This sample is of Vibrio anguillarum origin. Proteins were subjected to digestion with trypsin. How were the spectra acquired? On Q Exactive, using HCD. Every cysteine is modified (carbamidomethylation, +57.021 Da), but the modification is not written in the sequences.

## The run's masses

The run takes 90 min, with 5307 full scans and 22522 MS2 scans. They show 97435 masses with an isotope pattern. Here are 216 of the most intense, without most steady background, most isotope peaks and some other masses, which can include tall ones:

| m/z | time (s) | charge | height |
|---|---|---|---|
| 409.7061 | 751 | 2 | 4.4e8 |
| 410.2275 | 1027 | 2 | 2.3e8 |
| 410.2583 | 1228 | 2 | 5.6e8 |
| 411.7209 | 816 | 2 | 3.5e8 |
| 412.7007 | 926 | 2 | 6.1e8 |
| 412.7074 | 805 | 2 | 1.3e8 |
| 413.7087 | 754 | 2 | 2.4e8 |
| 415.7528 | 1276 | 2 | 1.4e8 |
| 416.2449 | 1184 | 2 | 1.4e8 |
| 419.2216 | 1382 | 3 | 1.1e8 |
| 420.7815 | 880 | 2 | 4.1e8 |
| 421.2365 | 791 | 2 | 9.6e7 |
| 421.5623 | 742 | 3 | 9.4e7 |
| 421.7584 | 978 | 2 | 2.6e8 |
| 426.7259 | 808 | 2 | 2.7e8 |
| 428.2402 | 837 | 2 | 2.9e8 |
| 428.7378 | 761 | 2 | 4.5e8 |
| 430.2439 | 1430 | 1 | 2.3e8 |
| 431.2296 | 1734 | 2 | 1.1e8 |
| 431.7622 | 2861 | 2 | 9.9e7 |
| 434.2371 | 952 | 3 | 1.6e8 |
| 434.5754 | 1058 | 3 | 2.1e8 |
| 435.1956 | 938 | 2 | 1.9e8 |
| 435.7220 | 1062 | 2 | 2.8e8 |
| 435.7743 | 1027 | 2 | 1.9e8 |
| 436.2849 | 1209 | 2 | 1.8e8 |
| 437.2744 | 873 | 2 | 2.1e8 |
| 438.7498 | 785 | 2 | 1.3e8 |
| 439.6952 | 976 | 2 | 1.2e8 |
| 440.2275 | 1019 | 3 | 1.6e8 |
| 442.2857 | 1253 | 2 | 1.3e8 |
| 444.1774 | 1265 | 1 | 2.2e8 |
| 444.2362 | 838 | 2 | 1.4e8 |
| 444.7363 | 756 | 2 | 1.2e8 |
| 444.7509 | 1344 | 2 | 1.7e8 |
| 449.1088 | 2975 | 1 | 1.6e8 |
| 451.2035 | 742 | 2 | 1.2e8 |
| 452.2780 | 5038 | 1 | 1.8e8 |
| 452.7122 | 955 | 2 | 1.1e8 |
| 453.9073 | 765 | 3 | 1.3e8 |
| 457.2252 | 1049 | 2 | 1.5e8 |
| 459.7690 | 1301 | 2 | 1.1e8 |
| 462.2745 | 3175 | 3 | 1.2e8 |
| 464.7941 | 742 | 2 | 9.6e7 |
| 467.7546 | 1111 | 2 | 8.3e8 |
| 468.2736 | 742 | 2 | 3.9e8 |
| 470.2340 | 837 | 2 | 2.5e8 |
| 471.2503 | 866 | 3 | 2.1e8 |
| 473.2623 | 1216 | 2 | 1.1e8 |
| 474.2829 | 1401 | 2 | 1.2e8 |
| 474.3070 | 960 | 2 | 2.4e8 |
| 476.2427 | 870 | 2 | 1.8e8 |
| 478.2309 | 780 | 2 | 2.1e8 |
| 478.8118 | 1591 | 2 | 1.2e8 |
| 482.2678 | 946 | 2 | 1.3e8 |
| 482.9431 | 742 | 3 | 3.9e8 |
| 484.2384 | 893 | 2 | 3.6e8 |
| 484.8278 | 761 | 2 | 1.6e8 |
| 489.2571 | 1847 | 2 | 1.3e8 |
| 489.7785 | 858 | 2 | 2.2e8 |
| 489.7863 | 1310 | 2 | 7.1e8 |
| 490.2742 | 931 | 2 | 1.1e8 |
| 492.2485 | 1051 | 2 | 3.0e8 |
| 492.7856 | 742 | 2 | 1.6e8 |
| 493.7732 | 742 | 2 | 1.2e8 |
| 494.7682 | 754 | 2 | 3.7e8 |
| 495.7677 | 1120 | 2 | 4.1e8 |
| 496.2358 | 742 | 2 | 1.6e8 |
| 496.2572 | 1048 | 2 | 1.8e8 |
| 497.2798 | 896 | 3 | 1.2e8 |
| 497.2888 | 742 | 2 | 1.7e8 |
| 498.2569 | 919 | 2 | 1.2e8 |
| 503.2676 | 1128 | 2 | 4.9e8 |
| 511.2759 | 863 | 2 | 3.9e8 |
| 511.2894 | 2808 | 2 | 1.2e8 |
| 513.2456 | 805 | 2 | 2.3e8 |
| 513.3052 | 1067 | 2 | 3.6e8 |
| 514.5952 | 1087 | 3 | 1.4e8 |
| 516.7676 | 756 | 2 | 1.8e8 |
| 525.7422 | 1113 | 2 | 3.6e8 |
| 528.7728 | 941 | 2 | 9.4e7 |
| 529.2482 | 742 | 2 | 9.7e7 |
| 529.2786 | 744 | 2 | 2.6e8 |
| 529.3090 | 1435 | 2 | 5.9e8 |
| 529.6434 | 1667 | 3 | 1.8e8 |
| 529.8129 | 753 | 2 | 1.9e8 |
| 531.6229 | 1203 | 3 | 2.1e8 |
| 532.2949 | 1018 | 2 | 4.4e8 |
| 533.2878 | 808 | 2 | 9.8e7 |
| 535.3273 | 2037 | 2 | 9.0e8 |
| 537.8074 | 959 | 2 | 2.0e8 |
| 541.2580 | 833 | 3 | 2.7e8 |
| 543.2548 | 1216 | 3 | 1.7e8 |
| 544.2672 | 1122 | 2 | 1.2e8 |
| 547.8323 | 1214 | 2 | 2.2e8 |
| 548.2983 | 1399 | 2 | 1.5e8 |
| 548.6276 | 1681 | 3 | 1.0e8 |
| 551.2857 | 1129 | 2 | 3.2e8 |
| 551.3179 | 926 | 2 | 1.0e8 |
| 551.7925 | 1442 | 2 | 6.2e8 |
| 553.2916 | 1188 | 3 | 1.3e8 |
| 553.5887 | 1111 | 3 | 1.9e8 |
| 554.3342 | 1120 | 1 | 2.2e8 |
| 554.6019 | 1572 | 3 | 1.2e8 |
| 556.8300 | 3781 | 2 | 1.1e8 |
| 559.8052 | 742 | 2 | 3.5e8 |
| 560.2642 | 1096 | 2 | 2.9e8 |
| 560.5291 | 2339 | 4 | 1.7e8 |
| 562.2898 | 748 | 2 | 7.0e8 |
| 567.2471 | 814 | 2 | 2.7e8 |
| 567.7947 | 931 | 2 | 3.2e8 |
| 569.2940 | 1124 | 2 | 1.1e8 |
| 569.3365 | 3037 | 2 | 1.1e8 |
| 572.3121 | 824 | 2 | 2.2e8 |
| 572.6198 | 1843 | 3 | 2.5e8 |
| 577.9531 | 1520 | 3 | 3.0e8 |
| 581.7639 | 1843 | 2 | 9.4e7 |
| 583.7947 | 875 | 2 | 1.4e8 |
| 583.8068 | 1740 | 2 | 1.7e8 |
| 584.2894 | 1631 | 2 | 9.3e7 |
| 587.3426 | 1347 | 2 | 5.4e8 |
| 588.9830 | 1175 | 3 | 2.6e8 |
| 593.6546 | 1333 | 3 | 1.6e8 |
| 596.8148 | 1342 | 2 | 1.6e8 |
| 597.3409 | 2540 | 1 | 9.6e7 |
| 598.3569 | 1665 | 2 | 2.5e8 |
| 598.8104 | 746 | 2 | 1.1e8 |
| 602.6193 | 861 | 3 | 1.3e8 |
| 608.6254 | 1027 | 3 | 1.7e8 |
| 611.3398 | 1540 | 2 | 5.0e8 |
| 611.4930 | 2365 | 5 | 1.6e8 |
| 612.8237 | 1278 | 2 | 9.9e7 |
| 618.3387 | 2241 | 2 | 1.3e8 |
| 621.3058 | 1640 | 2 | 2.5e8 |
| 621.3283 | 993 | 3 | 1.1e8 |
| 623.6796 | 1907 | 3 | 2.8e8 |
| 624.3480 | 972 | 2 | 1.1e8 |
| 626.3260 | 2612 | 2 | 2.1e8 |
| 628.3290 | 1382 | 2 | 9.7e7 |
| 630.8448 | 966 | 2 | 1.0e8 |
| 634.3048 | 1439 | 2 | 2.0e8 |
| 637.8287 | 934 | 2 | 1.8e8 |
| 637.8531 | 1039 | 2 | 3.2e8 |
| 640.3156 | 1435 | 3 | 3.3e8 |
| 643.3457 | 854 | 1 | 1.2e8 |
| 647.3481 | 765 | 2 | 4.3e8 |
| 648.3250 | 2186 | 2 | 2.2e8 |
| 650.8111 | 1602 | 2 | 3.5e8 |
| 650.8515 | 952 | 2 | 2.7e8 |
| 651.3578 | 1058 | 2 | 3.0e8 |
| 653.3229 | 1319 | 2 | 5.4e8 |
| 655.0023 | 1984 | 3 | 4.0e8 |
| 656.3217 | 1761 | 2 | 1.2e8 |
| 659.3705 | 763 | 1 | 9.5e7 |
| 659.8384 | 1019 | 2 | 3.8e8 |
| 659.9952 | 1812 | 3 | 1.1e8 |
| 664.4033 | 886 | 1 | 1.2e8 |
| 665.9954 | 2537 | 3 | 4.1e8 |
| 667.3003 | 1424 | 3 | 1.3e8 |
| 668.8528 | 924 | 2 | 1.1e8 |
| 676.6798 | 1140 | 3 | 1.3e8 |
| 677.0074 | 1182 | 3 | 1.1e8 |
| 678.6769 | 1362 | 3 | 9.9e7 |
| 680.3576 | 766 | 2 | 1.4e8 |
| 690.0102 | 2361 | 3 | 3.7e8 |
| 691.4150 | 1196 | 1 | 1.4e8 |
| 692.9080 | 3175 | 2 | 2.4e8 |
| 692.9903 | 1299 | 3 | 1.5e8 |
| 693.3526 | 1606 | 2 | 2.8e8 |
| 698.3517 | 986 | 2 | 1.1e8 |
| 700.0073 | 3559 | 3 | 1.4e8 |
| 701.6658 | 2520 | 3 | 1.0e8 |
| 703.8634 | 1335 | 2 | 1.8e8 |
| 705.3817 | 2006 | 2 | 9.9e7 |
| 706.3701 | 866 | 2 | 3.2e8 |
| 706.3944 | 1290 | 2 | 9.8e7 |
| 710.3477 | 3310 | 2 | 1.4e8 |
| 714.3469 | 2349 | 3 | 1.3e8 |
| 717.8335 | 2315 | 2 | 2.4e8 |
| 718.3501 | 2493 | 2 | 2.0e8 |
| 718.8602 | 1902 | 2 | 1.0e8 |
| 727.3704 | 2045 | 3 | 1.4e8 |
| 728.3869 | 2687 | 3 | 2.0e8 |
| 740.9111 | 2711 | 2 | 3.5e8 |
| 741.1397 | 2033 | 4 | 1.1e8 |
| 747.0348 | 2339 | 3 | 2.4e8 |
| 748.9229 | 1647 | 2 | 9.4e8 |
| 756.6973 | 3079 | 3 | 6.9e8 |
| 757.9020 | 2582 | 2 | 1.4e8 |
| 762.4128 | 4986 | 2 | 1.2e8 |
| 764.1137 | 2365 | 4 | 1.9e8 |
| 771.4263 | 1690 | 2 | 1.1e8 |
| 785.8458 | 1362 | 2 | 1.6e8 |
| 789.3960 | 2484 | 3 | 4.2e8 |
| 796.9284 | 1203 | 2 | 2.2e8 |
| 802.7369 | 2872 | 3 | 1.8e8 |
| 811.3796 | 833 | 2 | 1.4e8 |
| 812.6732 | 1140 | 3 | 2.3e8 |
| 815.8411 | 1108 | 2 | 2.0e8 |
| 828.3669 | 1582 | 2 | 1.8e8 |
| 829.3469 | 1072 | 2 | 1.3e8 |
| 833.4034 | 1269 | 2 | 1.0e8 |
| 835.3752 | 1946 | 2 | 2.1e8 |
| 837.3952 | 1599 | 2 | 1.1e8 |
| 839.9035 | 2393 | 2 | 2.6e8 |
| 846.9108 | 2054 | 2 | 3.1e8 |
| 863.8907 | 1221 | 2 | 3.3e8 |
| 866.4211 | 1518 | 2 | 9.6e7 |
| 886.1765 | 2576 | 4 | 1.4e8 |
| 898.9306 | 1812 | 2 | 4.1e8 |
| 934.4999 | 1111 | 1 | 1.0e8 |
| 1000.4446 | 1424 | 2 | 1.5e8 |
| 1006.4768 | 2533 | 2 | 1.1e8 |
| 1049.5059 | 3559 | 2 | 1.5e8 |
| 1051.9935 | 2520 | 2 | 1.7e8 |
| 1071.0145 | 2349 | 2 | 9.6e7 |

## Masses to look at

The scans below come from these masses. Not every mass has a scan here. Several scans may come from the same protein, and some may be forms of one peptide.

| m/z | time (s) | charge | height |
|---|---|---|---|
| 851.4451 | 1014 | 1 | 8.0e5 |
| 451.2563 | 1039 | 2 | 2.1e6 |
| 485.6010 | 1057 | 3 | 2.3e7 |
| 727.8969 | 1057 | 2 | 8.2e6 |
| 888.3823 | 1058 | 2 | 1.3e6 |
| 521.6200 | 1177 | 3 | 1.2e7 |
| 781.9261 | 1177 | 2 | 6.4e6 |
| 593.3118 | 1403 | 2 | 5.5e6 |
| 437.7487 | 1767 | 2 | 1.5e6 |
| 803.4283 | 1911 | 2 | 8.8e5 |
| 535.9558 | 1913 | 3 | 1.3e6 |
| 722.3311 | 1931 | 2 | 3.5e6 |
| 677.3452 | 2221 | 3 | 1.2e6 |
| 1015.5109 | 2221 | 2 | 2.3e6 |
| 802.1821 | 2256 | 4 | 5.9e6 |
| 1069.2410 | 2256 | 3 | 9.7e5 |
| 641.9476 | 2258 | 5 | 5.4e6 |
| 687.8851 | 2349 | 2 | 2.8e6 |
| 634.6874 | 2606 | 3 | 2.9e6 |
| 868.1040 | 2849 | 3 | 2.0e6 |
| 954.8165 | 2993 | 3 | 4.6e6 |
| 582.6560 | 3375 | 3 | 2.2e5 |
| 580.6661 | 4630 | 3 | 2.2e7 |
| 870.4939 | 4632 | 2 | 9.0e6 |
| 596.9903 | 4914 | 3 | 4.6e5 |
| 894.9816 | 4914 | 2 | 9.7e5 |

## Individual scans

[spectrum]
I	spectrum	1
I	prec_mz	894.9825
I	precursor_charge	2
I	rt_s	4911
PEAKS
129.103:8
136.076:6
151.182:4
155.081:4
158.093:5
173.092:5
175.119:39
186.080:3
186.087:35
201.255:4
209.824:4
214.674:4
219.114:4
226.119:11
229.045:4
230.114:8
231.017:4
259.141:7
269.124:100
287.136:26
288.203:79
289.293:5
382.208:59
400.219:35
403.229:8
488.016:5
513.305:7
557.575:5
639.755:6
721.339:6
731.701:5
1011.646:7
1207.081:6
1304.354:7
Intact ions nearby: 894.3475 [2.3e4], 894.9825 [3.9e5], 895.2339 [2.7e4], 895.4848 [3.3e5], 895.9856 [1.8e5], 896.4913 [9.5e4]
Ions assigned:
- y1, 175.119
- y2, 288.203
- y3, 403.229
- b2, 186.087
- b3, 287.136
- b4, 400.219
- b5, 513.305
- b3-H2O, 269.124
- b4-H2O, 382.208
- a2, 158.093
- a3, 259.141
- AT-H2O internal, 155.081
- AT internal, 173.092
- AF internal, 219.114
ID: [+43.0058]-AATILAEQLDAFVDLR [40%]; or something unlisted [60%]
Protein: DNA-directed RNA polymerase subunit alpha (rpoA, A0A191W6H6), if the peptide is right

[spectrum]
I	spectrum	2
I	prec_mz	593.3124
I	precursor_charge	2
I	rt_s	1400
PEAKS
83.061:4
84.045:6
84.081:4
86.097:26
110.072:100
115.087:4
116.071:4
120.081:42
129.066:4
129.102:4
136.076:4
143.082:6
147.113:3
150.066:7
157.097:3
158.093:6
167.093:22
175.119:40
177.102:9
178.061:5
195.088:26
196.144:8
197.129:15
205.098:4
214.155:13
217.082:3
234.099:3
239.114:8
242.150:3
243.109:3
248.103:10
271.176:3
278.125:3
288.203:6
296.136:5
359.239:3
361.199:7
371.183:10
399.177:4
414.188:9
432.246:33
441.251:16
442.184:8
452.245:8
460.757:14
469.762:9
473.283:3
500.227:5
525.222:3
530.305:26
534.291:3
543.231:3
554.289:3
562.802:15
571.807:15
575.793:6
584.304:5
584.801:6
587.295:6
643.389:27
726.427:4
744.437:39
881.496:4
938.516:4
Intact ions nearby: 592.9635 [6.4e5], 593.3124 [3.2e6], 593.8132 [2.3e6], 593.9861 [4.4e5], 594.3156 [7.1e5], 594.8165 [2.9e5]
Ions assigned:
- y1, 175.119
- y2, 288.203
- y3, 359.239
- y4, 473.283
- y5, 530.305
- y6, 643.389
- y7, 744.437
- y8, 881.496
- y8^2, 441.251
- y9, 938.516
- y9^2, 469.762
- b2, 248.103
- b4, 442.184
- b5, 543.231
- y1-NH3, 158.093
- y2-NH3, 271.176
- y7-H2O, 726.427
- y8-H2O^2, 432.246
- y9-H2O^2, 460.757
- y10-H2O^2, 534.291
- b5-H2O, 525.222
- a4, 414.188
- prec-H2O^2, 584.304
- prec-NH3^2, 584.801
- GH-CO internal, 167.093
- FG-CO internal, 177.102
- GH internal, 195.088
- FG internal, 205.098
- HT internal, 239.114
- GNA internal, 243.109
- GHT-H2O internal, 278.125
- GHT internal, 296.136
- imm. L/I, 86.097
- imm. H, 110.072
- imm. F, 120.081
ID: [+43.0058]-GFGHTLGNALR [85%]; or something unlisted [15%]
Protein: DNA-directed RNA polymerase subunit alpha (rpoA, A0A191W6H6)

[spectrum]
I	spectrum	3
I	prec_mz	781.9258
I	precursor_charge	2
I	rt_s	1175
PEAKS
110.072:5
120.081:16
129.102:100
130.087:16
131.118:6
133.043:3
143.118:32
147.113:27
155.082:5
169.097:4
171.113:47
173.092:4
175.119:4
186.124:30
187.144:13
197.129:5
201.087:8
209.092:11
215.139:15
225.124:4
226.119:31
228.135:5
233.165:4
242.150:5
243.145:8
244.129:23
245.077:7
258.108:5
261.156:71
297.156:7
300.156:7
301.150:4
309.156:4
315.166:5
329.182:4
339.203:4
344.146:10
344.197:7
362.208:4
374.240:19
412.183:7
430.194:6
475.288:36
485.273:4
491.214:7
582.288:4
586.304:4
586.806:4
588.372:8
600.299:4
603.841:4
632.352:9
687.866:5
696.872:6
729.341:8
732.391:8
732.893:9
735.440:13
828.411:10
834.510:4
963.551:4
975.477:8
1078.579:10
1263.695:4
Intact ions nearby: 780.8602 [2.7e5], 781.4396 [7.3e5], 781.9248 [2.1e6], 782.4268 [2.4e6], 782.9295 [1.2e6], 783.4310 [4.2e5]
Ions assigned:
- y1, 147.113
- y2, 261.156
- y3, 374.240
- y4, 475.288
- y5, 588.372
- y6, 735.440
- y7, 834.510
- y8, 963.551
- y9, 1078.579
- y10^2, 603.841
- y11, 1263.695
- y11^2, 632.352
- y12^2, 696.872
- y13^2, 732.391
- b2, 171.113
- b3, 300.156
- b5, 485.273
- b6, 600.299
- b7, 729.341
- b8, 828.411
- b9, 975.477
- y1-H2O, 129.102
- y1-NH3, 130.087
- y2-H2O, 243.145
- y2-NH3, 244.129
- y12-H2O^2, 687.866
- b6-H2O, 582.288
- b11-H2O^2, 586.304
- a2, 143.118
- AE-CO internal, 173.092
- GK internal, 186.124
- IT-CO internal, 187.144
- IT-H2O internal, 197.129
- AE internal, 201.087
- IT internal, 215.139
- LN internal, 228.135
- DE internal, 245.077
- AEG internal, 258.108
- EGK-H2O internal, 297.156
- GKD internal, 301.150
- EGK internal, 315.166
- TLN internal, 329.182
- DEV internal, 344.146
- FIT-H2O internal, 344.197
- FIT internal, 362.208
- EGKD internal, 430.194
- DEVF internal, 491.214
- imm. F, 120.081
- b11-H2O^2+i, 586.806
- y13^2+i, 732.893
ID: VAEGKDEVFITLNK [99%]
Protein: DNA-directed RNA polymerase subunit alpha (rpoA, A0A191W6H6)

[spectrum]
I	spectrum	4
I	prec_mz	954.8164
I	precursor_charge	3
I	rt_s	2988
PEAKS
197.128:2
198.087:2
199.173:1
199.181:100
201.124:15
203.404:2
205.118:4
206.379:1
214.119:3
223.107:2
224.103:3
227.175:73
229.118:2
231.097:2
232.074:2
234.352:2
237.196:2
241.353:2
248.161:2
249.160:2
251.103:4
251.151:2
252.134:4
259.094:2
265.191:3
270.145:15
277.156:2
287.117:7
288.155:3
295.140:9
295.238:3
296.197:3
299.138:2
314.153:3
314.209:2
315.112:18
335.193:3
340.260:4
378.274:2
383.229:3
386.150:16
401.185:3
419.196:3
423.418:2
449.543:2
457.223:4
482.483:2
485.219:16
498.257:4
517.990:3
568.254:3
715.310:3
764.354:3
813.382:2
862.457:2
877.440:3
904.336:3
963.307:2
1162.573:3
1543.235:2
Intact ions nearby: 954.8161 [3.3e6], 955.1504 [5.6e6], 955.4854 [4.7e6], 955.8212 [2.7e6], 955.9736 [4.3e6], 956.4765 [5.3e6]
Ions assigned:
- y2, 248.161
- y3, 335.193
- y4, 498.257
- y5^2, 314.153
- y6, 764.354
- y7, 877.440
- y10, 1162.573
- b2, 227.175
- b3, 340.260
- a2, 199.181
- LS internal, 201.124
- YS-CO internal, 223.107
- EV internal, 229.118
- TE internal, 231.097
- CA internal, 232.074
- YS internal, 251.103
- LH internal, 251.151
- LSS-H2O internal, 270.145
- LSS internal, 288.155
- LLS-H2O internal, 296.197
- LLS internal, 314.209
- PGC internal, 315.112
- PGCA internal, 386.150
- LSSM internal, 419.196
- PGCAV internal, 485.219
ID: ILLSSMPGCAVTEVEIEGVLHEYSTK [90%]
Protein: DNA-directed RNA polymerase subunit alpha (rpoA, A0A191W6H6)

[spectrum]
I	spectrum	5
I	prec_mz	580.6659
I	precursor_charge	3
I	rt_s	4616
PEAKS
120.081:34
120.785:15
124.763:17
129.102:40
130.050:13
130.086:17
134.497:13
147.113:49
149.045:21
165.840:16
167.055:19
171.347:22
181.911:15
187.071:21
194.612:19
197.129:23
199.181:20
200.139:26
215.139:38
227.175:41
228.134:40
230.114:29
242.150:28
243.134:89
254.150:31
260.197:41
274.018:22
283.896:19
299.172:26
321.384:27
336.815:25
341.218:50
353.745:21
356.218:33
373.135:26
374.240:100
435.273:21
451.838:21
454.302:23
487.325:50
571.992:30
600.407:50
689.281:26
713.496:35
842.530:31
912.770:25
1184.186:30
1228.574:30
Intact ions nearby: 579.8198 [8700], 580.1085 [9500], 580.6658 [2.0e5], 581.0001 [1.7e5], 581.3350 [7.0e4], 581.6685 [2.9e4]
Ions assigned:
- y1, 147.113
- y2, 260.197
- y3, 374.240
- y4, 487.325
- y5, 600.407
- y6, 713.496
- y7, 842.530
- b2, 187.071
- y1-H2O, 129.102
- y1-NH3, 130.086
- GIQ internal, 299.172
- LLN internal, 341.218
- ILE internal, 356.218
- QED internal, 373.135
- ILLN internal, 454.302
ID: EGIQEDILEILLNLK [99%]
Protein: DNA-directed RNA polymerase subunit alpha (rpoA, A0A191W6H6)

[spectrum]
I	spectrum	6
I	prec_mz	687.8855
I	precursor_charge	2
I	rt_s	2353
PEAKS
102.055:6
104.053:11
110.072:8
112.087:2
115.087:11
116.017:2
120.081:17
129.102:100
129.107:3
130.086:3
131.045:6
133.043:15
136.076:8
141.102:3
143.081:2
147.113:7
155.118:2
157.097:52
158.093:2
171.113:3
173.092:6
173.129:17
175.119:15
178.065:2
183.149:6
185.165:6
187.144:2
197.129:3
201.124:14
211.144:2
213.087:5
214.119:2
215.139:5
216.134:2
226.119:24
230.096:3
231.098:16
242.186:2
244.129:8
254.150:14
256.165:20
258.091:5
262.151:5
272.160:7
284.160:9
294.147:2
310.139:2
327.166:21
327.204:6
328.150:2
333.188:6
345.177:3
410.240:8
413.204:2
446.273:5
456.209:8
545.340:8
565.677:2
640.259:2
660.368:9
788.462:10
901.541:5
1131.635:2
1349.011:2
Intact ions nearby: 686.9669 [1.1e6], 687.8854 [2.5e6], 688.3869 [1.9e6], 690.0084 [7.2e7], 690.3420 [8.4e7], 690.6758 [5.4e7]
Ions assigned:
- y1, 175.119
- y2, 262.151
- y3, 333.188
- y4, 446.273
- y5, 545.340
- y6, 660.368
- y7, 788.462
- y8, 901.541
- y10, 1131.635
- b1, 131.045
- b2, 244.129
- b3, 345.177
- y1-NH3, 158.093
- b2-H2O, 226.119
- b3-H2O, 327.166
- b4-H2O, 456.209
- a2, 216.134
- LAS-H2O internal, 254.150
- LAS internal, 272.160
- imm. E, 102.055
- imm. R-NH3, 112.087
ID: [+43.0058]-SLTEIKDVLASR [90%]
Protein: DNA-directed RNA polymerase subunit alpha (rpoA, A0A191W6H6)

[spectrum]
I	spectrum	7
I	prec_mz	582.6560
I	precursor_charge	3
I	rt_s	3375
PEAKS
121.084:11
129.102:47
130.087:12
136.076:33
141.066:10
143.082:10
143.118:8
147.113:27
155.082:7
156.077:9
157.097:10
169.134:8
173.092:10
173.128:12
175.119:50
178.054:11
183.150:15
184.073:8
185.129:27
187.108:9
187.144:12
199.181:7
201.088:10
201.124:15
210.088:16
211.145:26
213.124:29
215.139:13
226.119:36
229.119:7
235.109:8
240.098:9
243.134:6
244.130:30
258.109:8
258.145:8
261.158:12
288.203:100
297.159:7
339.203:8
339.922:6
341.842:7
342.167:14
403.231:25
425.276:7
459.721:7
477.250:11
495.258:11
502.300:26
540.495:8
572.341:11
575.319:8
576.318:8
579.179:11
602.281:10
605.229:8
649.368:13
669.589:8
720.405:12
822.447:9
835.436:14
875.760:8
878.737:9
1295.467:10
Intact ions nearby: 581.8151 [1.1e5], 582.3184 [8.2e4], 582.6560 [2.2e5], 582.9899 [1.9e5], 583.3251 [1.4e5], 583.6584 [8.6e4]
Ions assigned:
- y1, 175.119
- y2, 288.203
- y3, 403.231
- y4, 502.300
- y5, 649.368
- y6, 720.405
- y7, 835.436
- b2, 143.082
- b3, 244.130
- b3-H2O, 226.119
- b4-H2O, 339.203
ID: AATILAEQLDAFVDLR [99%]
Protein: DNA-directed RNA polymerase subunit alpha (rpoA, A0A191W6H6)

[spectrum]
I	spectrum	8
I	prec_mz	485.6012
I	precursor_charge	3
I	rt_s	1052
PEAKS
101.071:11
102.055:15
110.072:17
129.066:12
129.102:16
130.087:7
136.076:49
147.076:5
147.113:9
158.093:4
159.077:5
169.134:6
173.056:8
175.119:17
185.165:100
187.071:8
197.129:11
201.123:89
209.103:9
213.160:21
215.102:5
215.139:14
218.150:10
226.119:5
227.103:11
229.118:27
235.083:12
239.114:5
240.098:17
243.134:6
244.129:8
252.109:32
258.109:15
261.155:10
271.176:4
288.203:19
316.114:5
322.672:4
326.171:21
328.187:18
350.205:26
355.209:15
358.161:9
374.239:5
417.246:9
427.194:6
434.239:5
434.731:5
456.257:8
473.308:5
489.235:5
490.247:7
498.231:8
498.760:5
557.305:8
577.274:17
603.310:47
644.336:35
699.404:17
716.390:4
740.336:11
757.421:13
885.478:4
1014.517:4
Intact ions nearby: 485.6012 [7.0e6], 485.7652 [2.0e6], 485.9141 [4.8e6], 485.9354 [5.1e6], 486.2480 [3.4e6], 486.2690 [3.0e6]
Ions assigned:
- y1, 147.113
- y2, 218.150
- y3, 355.209
- y4, 456.257
- y5, 557.305
- y6, 644.336
- y6^2, 322.672
- y7, 757.421
- y8, 885.478
- y9, 1014.517
- b2, 213.160
- b3, 328.187
- y1-H2O, 129.102
- y1-NH3, 130.087
- y2-NH3, 201.123
- y8-H2O^2, 434.239
- y8-NH3^2, 434.731
- y9-H2O^2, 498.760
- a2, 185.165
- DIE internal, 358.161
- STTH internal, 427.194
- imm. Q, 101.071
- imm. E, 102.055
- imm. H, 110.072
ID: LVDIEQISTTHAK [99%]
Protein: DNA-directed RNA polymerase subunit alpha (rpoA, A0A191W6H6)
Looks chimeric with: NHPVEYIGEELR/3 at m/z 485.91, with y1 175.119, b2 252.109, y2 288.203, y3 417.246, b5 577.274, y5 603.310, y6 716.390, b6 740.336

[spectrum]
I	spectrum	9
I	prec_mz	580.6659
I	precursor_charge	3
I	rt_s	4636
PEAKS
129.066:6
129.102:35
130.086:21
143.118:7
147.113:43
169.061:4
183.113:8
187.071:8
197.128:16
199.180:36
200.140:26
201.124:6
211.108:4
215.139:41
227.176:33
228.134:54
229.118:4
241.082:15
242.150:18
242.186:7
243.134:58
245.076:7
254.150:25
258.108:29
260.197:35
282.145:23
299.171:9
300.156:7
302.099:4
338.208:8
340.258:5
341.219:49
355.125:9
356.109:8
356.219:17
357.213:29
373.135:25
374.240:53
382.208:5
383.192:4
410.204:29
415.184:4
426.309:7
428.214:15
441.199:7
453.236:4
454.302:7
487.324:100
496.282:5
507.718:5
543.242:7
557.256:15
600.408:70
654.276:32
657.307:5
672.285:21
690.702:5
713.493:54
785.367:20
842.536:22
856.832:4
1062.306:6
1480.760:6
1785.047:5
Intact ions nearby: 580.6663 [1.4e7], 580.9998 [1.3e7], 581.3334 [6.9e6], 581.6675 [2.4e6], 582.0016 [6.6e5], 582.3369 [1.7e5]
The same precursor as scan 5 and at about the same time. Recurring here: that scan's b2, y1, y2, y3, y4, y5, y6 and y7.
Ions assigned:
- y1, 147.113
- y2, 260.197
- y3, 374.240
- y4, 487.324
- y5, 600.408
- y6, 713.493
- y7, 842.536
- b2, 187.071
- b3, 300.156
- b4, 428.214
- b5, 557.256
- b6, 672.285
- b7, 785.367
- y1-H2O, 129.102
- y1-NH3, 130.086
- y2-H2O, 242.186
- y3-NH3, 357.213
- b2-H2O, 169.061
- b3-H2O, 282.145
- b4-H2O, 410.204
- b6-H2O, 654.276
- IL-CO internal, 199.180
- LN-CO internal, 200.140
- DI-CO internal, 201.124
- LE-CO internal, 215.139
- IL internal, 227.176
- LN internal, 228.134
- DI internal, 229.118
- IQ internal, 242.150
- LE internal, 243.134
- ED internal, 245.076
- QE internal, 258.108
- GIQ internal, 299.171
- ILE-H2O internal, 338.208
- ILL internal, 340.258
- LLN internal, 341.219
- QED-H2O internal, 355.125
- ILE internal, 356.219
- QED internal, 373.135
- ILLN internal, 454.302
ID: EGIQEDILEILLNLK [99%]
Protein: DNA-directed RNA polymerase subunit alpha (rpoA, A0A191W6H6)

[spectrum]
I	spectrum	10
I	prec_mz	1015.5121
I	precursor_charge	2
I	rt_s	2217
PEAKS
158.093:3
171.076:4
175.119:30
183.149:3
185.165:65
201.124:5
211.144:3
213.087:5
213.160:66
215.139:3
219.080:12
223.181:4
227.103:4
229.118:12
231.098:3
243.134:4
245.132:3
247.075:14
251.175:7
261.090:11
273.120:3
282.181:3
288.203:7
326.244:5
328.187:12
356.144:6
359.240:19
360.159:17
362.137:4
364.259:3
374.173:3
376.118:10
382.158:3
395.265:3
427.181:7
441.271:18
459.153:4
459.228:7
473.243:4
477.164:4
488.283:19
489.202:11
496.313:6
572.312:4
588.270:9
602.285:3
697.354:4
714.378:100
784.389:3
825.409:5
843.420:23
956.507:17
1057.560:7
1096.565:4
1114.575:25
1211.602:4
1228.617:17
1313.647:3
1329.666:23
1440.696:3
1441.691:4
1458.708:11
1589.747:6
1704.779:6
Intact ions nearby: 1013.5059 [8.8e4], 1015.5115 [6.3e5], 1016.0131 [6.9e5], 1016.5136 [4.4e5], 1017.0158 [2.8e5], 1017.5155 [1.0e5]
Ions assigned:
- y1, 175.119
- y2, 288.203
- y3, 359.240
- y4, 488.283
- y6, 714.378
- y7, 843.420
- y8, 956.507
- y9, 1057.560
- y10, 1114.575
- y11, 1228.617
- y12, 1329.666
- y13, 1458.708
- y14, 1589.747
- y15, 1704.779
- b2, 213.160
- b3, 326.244
- b4, 441.271
- b5, 572.312
- y1-NH3, 158.093
- y6-NH3, 697.354
- y7-H2O, 825.409
- y10-H2O, 1096.565
- y11-NH3, 1211.602
- y13-H2O, 1440.696
- y13-NH3, 1441.691
- b7-H2O, 784.389
- a2, 185.165
- ID-CO internal, 201.124
- ET-H2O internal, 213.087
- TL internal, 215.139
- DM-CO internal, 219.080
- EP internal, 227.103
- ID internal, 229.118
- ET internal, 231.098
- LE internal, 243.134
- DM internal, 247.075
- ME internal, 261.090
- TNG internal, 273.120
- VID internal, 328.187
- EPE internal, 356.144
- IDM internal, 360.159
- MET internal, 362.137
- DME internal, 376.118
- PEEA internal, 427.181
- VIDM internal, 459.228
- DMET internal, 477.164
- IDME internal, 489.202
ID: LVIDMETNGTLEPEEAIR [99%]
Protein: DNA-directed RNA polymerase subunit alpha (rpoA, A0A191W6H6)

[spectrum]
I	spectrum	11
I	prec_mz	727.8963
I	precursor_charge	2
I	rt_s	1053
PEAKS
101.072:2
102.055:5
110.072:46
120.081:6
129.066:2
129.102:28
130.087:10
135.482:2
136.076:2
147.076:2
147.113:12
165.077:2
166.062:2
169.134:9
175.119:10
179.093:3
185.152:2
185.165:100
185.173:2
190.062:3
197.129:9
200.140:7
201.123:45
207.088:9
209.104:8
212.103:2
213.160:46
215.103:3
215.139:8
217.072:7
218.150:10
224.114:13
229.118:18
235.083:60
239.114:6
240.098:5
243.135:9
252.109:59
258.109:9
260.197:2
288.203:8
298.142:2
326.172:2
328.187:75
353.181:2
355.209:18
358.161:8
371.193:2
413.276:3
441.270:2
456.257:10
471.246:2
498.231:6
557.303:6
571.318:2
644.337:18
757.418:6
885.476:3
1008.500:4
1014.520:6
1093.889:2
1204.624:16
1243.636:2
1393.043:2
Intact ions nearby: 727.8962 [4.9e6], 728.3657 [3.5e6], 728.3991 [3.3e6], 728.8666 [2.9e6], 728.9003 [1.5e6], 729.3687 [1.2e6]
The same neutral mass as scan 8, in a different charge state and at about the same time. The peaks in common include scan 8's y2, y3, y4, y5, y6, y7, y8 and y9.
Ions assigned:
- y1, 147.113
- y2, 218.150
- y3, 355.209
- y4, 456.257
- y5, 557.303
- y6, 644.337
- y7, 757.418
- y8, 885.476
- y9, 1014.520
- b2, 213.160
- b3, 328.187
- b4, 441.270
- y1-H2O, 129.102
- y1-NH3, 130.087
- y2-H2O, 200.140
- y2-NH3, 201.123
- a2, 185.165
- a4, 413.276
- HA internal, 209.104
- VD internal, 215.103
- IE-CO internal, 215.139
- DI internal, 229.118
- TH internal, 239.114
- EQ-H2O internal, 240.098
- IE internal, 243.135
- EQ internal, 258.109
- IEQ-H2O internal, 353.181
- DIE internal, 358.161
- IEQ internal, 371.193
- imm. Q, 101.072
- imm. E, 102.055
- imm. H, 110.072
ID: LVDIEQISTTHAK [99%]
Protein: DNA-directed RNA polymerase subunit alpha (rpoA, A0A191W6H6)

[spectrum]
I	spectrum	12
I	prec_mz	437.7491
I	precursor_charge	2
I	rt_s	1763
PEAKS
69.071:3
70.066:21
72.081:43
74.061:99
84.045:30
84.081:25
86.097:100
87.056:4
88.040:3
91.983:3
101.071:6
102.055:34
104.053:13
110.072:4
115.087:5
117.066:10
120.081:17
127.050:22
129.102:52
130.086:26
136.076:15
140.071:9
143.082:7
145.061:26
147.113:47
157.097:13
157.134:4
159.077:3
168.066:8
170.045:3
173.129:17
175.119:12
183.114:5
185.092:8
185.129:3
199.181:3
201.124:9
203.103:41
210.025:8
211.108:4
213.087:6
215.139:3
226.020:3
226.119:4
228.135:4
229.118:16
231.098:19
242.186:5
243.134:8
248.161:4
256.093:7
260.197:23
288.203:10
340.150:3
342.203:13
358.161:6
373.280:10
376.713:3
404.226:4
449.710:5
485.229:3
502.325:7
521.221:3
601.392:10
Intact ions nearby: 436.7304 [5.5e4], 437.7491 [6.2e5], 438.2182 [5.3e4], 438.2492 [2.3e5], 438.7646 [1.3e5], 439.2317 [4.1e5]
Ions assigned:
- y1, 147.113
- y2, 260.197
- y3, 373.280
- y4, 502.325
- y5, 601.392
- b1, 145.061
- y1-H2O, 129.102
- y1-NH3, 130.086
- y2-H2O, 242.186
- b2-H2O, 256.093
- a1, 117.066
- EVE-H2O internal, 340.150
- VEL internal, 342.203
- EVE internal, 358.161
- imm. V, 72.081
- imm. T, 74.061
- imm. E-H2O, 84.045
- imm. K-NH3, 84.081
- imm. L/I, 86.097
- imm. E, 102.055
ID: [+43.0058]-TEVELLK [90%]
Protein: DNA-directed RNA polymerase subunit alpha (rpoA, A0A191W6H6)

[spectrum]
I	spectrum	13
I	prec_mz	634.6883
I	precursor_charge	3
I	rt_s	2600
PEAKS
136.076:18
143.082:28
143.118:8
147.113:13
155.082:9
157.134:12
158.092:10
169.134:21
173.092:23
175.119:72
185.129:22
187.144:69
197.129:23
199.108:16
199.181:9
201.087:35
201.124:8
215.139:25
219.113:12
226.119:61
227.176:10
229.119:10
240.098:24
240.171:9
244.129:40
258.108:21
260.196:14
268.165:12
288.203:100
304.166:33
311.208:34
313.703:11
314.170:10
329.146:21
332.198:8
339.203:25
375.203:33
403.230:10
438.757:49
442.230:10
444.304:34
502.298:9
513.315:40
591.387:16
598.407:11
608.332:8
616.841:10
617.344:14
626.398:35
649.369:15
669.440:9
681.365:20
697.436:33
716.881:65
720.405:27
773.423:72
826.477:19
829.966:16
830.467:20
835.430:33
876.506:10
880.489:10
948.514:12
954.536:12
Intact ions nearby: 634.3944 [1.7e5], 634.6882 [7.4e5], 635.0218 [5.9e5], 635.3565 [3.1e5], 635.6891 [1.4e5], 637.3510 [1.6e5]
Against scan 7, the neutral mass is about 156.10 Da heavier. Recurring here: scan 7's y1, y2, y3, y4, y5, y6 and y7.
Ions assigned:
- y1, 175.119
- y2, 288.203
- y3, 403.230
- y4, 502.298
- y5, 649.369
- y6, 720.405
- y7, 835.430
- y8, 948.514
- b5, 513.315
- b6, 626.398
- b6^2, 313.703
- b7, 697.436
- b8, 826.477
- b9, 954.536
- y1-NH3, 158.092
- a6, 598.407
- a7, 669.440
- AAT-H2O internal, 226.119
- AAT internal, 244.129
- LAE internal, 314.170
- AEQ internal, 329.146
- LAEQ internal, 442.230
ID: RAATILAEQLDAFVDLR [99%]
Protein: DNA-directed RNA polymerase subunit alpha (rpoA, A0A191W6H6)

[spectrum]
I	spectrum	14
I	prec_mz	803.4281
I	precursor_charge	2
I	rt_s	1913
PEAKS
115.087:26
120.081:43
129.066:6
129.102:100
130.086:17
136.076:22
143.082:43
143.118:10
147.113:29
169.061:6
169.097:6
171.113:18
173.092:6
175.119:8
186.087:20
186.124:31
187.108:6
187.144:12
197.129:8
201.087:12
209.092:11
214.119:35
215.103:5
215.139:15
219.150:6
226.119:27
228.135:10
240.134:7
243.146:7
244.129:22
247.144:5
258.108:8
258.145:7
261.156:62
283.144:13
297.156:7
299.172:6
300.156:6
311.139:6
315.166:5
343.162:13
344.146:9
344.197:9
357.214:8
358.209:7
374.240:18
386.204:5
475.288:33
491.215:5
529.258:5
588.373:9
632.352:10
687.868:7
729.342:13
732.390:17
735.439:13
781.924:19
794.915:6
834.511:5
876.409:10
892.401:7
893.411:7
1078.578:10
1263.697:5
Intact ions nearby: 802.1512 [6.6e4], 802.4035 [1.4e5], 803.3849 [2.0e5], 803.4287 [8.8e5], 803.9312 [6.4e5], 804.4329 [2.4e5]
Against scan 3, this peptide measures about 43.00 Da heavier. Recurring here: that scan's y4, y5, y6, y7, y9, y11, y11^2 and y13^2. Moved by the same mass: scan 3's b2 to 214.119, b3 to 343.162.
Ions assigned:
- y1, 147.113
- y2, 261.156
- y3, 374.240
- y4, 475.288
- y5, 588.373
- y6, 735.439
- y7, 834.511
- y9, 1078.578
- y11, 1263.697
- y11^2, 632.352
- y13^2, 732.390
- b1, 143.082
- b2, 214.119
- b3, 343.162
- y1-H2O, 129.102
- y1-NH3, 130.086
- y2-H2O, 243.146
- y2-NH3, 244.129
- y3-NH3, 357.214
- y12-H2O^2, 687.868
- a1, 115.087
- a2, 186.124
- a3, 315.166
- prec-NH3^2, 794.915
- AE-CO internal, 173.092
- IT-CO internal, 187.144
- IT-H2O internal, 197.129
- AE internal, 201.087
- IT internal, 215.139
- VF-CO internal, 219.150
- LN internal, 228.135
- VF internal, 247.144
- AEG internal, 258.108
- DEV internal, 344.146
- AEGK internal, 386.204
- DEVF internal, 491.215
- imm. F, 120.081
ID: [+43.0058]-VAEGKDEVFITLNK [90%]
Protein: DNA-directed RNA polymerase subunit alpha (rpoA, A0A191W6H6)

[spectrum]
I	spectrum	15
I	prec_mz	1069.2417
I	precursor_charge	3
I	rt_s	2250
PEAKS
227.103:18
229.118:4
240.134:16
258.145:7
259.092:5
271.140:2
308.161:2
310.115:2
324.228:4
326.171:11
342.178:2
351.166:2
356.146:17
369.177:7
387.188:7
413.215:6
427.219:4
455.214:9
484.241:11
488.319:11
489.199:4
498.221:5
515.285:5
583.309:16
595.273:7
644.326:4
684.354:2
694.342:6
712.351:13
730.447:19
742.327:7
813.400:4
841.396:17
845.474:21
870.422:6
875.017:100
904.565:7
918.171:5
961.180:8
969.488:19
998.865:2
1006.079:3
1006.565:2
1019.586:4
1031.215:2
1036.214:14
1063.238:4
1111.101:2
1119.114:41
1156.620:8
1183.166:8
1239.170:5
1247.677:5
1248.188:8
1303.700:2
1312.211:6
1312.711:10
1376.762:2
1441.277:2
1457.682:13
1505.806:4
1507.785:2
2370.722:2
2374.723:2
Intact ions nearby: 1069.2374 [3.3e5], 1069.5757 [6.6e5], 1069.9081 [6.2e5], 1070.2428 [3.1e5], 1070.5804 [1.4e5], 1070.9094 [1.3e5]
Ions assigned:
- y4, 488.319
- y6, 730.447
- y7, 845.474
- y10, 1156.620
- y11, 1312.711
- y15^2, 875.017
- y19^2, 1119.114
- y20^2, 1183.166
- y21^2, 1247.677
- y22^2, 1312.211
- y26^3, 1036.214
- b3, 326.171
- b4, 455.214
- b5, 583.309
- b6, 712.351
- b7, 841.396
- b8, 969.488
- b12, 1457.682
- y21-NH3^2, 1239.170
- y22-NH3^2, 1303.700
- b3-H2O, 308.161
- b6-H2O, 694.342
- b26-NH3^2, 1507.785
- a4, 427.219
- a6, 684.354
- a7, 813.400
- prec-H2O^3, 1063.238
- PE internal, 227.103
- DL internal, 229.118
- EK-H2O internal, 240.134
- EK internal, 258.145
- EE internal, 259.092
- PIL internal, 324.228
- PEE internal, 356.146
- EEK-H2O internal, 369.177
- EEK internal, 387.188
- PEEK internal, 484.241
- PEFD internal, 489.199
- KEEK internal, 515.285
- PEEKEE internal, 742.327
- y21^2+i, 1248.188
ID: VPEEKEEKPEFDPILLRPVDDLELTVR [99%]
Protein: DNA-directed RNA polymerase subunit alpha (rpoA, A0A191W6H6)

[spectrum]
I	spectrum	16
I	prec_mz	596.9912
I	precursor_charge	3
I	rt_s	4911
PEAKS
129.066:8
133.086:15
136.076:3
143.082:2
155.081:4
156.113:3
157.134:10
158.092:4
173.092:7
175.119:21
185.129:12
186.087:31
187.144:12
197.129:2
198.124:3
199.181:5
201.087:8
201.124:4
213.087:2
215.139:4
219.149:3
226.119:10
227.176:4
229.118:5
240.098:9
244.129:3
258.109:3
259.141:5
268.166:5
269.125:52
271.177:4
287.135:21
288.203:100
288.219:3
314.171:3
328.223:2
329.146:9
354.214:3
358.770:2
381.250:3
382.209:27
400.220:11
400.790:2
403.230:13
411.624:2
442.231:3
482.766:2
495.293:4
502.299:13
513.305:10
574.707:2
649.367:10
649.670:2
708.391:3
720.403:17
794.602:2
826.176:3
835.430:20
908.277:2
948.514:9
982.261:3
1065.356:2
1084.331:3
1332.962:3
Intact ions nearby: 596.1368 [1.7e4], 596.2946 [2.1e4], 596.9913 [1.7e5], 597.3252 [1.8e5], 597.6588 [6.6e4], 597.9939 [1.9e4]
Relative to scan 7, the neutral mass is about 43.01 Da heavier. The peaks in common include that scan's y1, y2, y3, y4, y5, y6 and y7. Moved by the same mass: that scan's b2 to 186.087, b3 to 287.135.
Ions assigned:
- y1, 175.119
- y2, 288.203
- y3, 403.230
- y4, 502.299
- y5, 649.367
- y6, 720.403
- y7, 835.430
- y8, 948.514
- b2, 186.087
- b3, 287.135
- b4, 400.220
- b5, 513.305
- y2-NH3, 271.177
- b3-H2O, 269.125
- b4-H2O, 382.209
- b5-H2O, 495.293
- a2, 158.092
- a3, 259.141
- AT-H2O internal, 155.081
- LA-CO internal, 157.134
- AT internal, 173.092
- LA internal, 185.129
- TI-CO internal, 187.144
- TI-H2O internal, 197.129
- IL-CO internal, 199.181
- AE internal, 201.087
- LD-CO internal, 201.124
- TI internal, 215.139
- IL internal, 227.176
- LD internal, 229.118
- EQ-H2O internal, 240.098
- EQ internal, 258.109
- LAE internal, 314.171
- TIL internal, 328.223
- AEQ internal, 329.146
- LAEQ internal, 442.231
ID: [+43.0058]-AATILAEQLDAFVDLR [85%]; or something unlisted [15%]
Protein: DNA-directed RNA polymerase subunit alpha (rpoA, A0A191W6H6)

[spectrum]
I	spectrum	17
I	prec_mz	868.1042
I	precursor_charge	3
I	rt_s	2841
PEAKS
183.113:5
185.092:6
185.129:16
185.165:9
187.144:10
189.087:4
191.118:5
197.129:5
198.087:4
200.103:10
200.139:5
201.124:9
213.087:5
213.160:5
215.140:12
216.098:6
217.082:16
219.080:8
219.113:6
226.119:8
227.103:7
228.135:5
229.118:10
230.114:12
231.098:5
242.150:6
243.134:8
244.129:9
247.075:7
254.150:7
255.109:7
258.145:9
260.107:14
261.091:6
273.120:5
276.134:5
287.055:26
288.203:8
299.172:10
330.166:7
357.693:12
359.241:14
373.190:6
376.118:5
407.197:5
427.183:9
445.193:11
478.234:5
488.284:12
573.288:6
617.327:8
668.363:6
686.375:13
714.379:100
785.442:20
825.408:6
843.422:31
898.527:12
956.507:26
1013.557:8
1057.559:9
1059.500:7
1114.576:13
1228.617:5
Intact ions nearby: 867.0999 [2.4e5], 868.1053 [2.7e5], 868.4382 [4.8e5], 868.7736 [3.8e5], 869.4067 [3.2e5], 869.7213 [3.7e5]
Compared with scan 10, the neutral mass is about 572.28 Da heavier. Recurring here: scan 10's y3, y4, y6, y7, y8, y9, y10 and y11. Moved by the same mass: that scan's b2 to 785.442 (b7 here), b3 to 898.527 (b8 here), b4 to 1013.557 (b9 here).
Ions assigned:
- y2, 288.203
- y3, 359.241
- y4, 488.284
- y5, 617.327
- y6, 714.379
- y6^2, 357.693
- y7, 843.422
- y8, 956.507
- y9, 1057.559
- y10, 1114.576
- y11, 1228.617
- b2, 217.082
- b3, 330.166
- b4, 445.193
- b5, 573.288
- b6, 686.375
- b7, 785.442
- b8, 898.527
- b9, 1013.557
- y7-H2O, 825.408
- b4-H2O, 427.183
- b6-H2O, 668.363
- a2, 189.087
- AI internal, 185.129
- LV-CO internal, 185.165
- TL-CO internal, 187.144
- TL-H2O internal, 197.129
- TN-H2O internal, 198.087
- DL-CO internal, 201.124
- ET-H2O internal, 213.087
- LV internal, 213.160
- TL internal, 215.140
- TN internal, 216.098
- DM-CO internal, 219.080
- EP internal, 227.103
- DL internal, 229.118
- ET internal, 231.098
- LE internal, 243.134
- DK internal, 244.129
- DM internal, 247.075
- TNG-H2O internal, 255.109
- ME internal, 261.091
- TNG internal, 273.120
- DME internal, 376.118
ID: TDLDKLVIDMETNGTLEPEEAIR [99%]
Protein: DNA-directed RNA polymerase subunit alpha (rpoA, A0A191W6H6)

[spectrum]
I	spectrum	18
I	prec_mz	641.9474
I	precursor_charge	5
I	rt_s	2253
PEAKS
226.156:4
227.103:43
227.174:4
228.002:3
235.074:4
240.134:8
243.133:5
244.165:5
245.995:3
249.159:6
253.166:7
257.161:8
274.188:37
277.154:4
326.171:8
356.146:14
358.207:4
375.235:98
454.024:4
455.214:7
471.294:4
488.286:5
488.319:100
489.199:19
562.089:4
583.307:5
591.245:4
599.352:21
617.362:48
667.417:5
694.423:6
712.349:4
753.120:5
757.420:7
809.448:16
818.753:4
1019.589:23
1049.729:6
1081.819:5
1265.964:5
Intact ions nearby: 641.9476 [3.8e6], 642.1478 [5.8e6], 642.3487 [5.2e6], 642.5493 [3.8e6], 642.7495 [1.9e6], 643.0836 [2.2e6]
The same neutral mass as scan 15, at another charge and at about the same time. The peaks in common include that scan's b3, b4, b5, b6 and y4.
Ions assigned:
- y2, 274.188
- y3, 375.235
- y4, 488.319
- y5, 617.362
- b3, 326.171
- b4, 455.214
- b5, 583.307
- b6, 712.349
- y2-NH3, 257.161
- y3-NH3, 358.207
- y4-NH3, 471.294
- y5-H2O, 599.352
- KP internal, 226.156
- PE internal, 227.103
- IL internal, 227.174
- LE internal, 243.133
- PEE internal, 356.146
- PEFD internal, 489.199
ID: VPEEKEEKPEFDPILLRPVDDLELTVR [90%]
Protein: DNA-directed RNA polymerase subunit alpha (rpoA, A0A191W6H6)

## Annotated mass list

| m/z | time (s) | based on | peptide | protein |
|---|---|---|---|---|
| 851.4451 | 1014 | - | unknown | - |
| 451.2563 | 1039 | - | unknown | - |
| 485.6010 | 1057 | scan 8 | LVDIEQISTTHAK | rpoA |
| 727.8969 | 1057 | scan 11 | LVDIEQISTTHAK | rpoA |
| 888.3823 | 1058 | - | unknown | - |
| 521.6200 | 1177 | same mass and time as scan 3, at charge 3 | VAEGKDEVFITLNK | rpoA |
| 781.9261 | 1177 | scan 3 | VAEGKDEVFITLNK | rpoA |
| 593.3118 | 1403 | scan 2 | [+43.0058]-GFGHTLGNALR | rpoA |
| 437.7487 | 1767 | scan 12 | [+43.0058]-TEVELLK | rpoA |
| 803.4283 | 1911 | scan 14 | [+43.0058]-VAEGKDEVFITLNK | rpoA |
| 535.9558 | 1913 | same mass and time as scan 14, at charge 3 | [+43.0058]-VAEGKDEVFITLNK | rpoA |
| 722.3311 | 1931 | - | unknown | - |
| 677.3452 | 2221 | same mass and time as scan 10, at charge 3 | LVIDMETNGTLEPEEAIR | rpoA |
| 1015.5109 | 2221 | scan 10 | LVIDMETNGTLEPEEAIR | rpoA |
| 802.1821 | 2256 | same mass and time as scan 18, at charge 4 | VPEEKEEKPEFDPILLRPVDDLELTVR | rpoA |
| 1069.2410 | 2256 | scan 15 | VPEEKEEKPEFDPILLRPVDDLELTVR | rpoA |
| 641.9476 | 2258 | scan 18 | VPEEKEEKPEFDPILLRPVDDLELTVR | rpoA |
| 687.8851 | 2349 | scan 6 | [+43.0058]-SLTEIKDVLASR | rpoA |
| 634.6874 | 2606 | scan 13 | RAATILAEQLDAFVDLR | rpoA |
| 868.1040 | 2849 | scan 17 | TDLDKLVIDMETNGTLEPEEAIR | rpoA |
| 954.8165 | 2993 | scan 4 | ILLSSMPGCAVTEVEIEGVLHEYSTK | rpoA |
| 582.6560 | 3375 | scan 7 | AATILAEQLDAFVDLR | rpoA |
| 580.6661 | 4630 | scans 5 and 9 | EGIQEDILEILLNLK | rpoA |
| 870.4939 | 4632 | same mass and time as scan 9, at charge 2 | EGIQEDILEILLNLK | rpoA |
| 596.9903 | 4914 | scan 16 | [+43.0058]-AATILAEQLDAFVDLR | rpoA |
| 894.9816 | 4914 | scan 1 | [+43.0058]-AATILAEQLDAFVDLR (only a guess) | rpoA, if the peptide is right |

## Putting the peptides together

- Scans 2, 3, 4, 5, 6, 7, 8, 9, 10, 11, 12, 13, 14, 15, 16, 17 and 18: 12 peptides of DNA-directed RNA polymerase subunit alpha (rpoA, A0A191W6H6). These scans cover residues 13-25, 34-44, 46-86, 92-105, 197-236, 240-266, 286-292 and 300-311 of its 330 residues. Scan 1 may belong here too.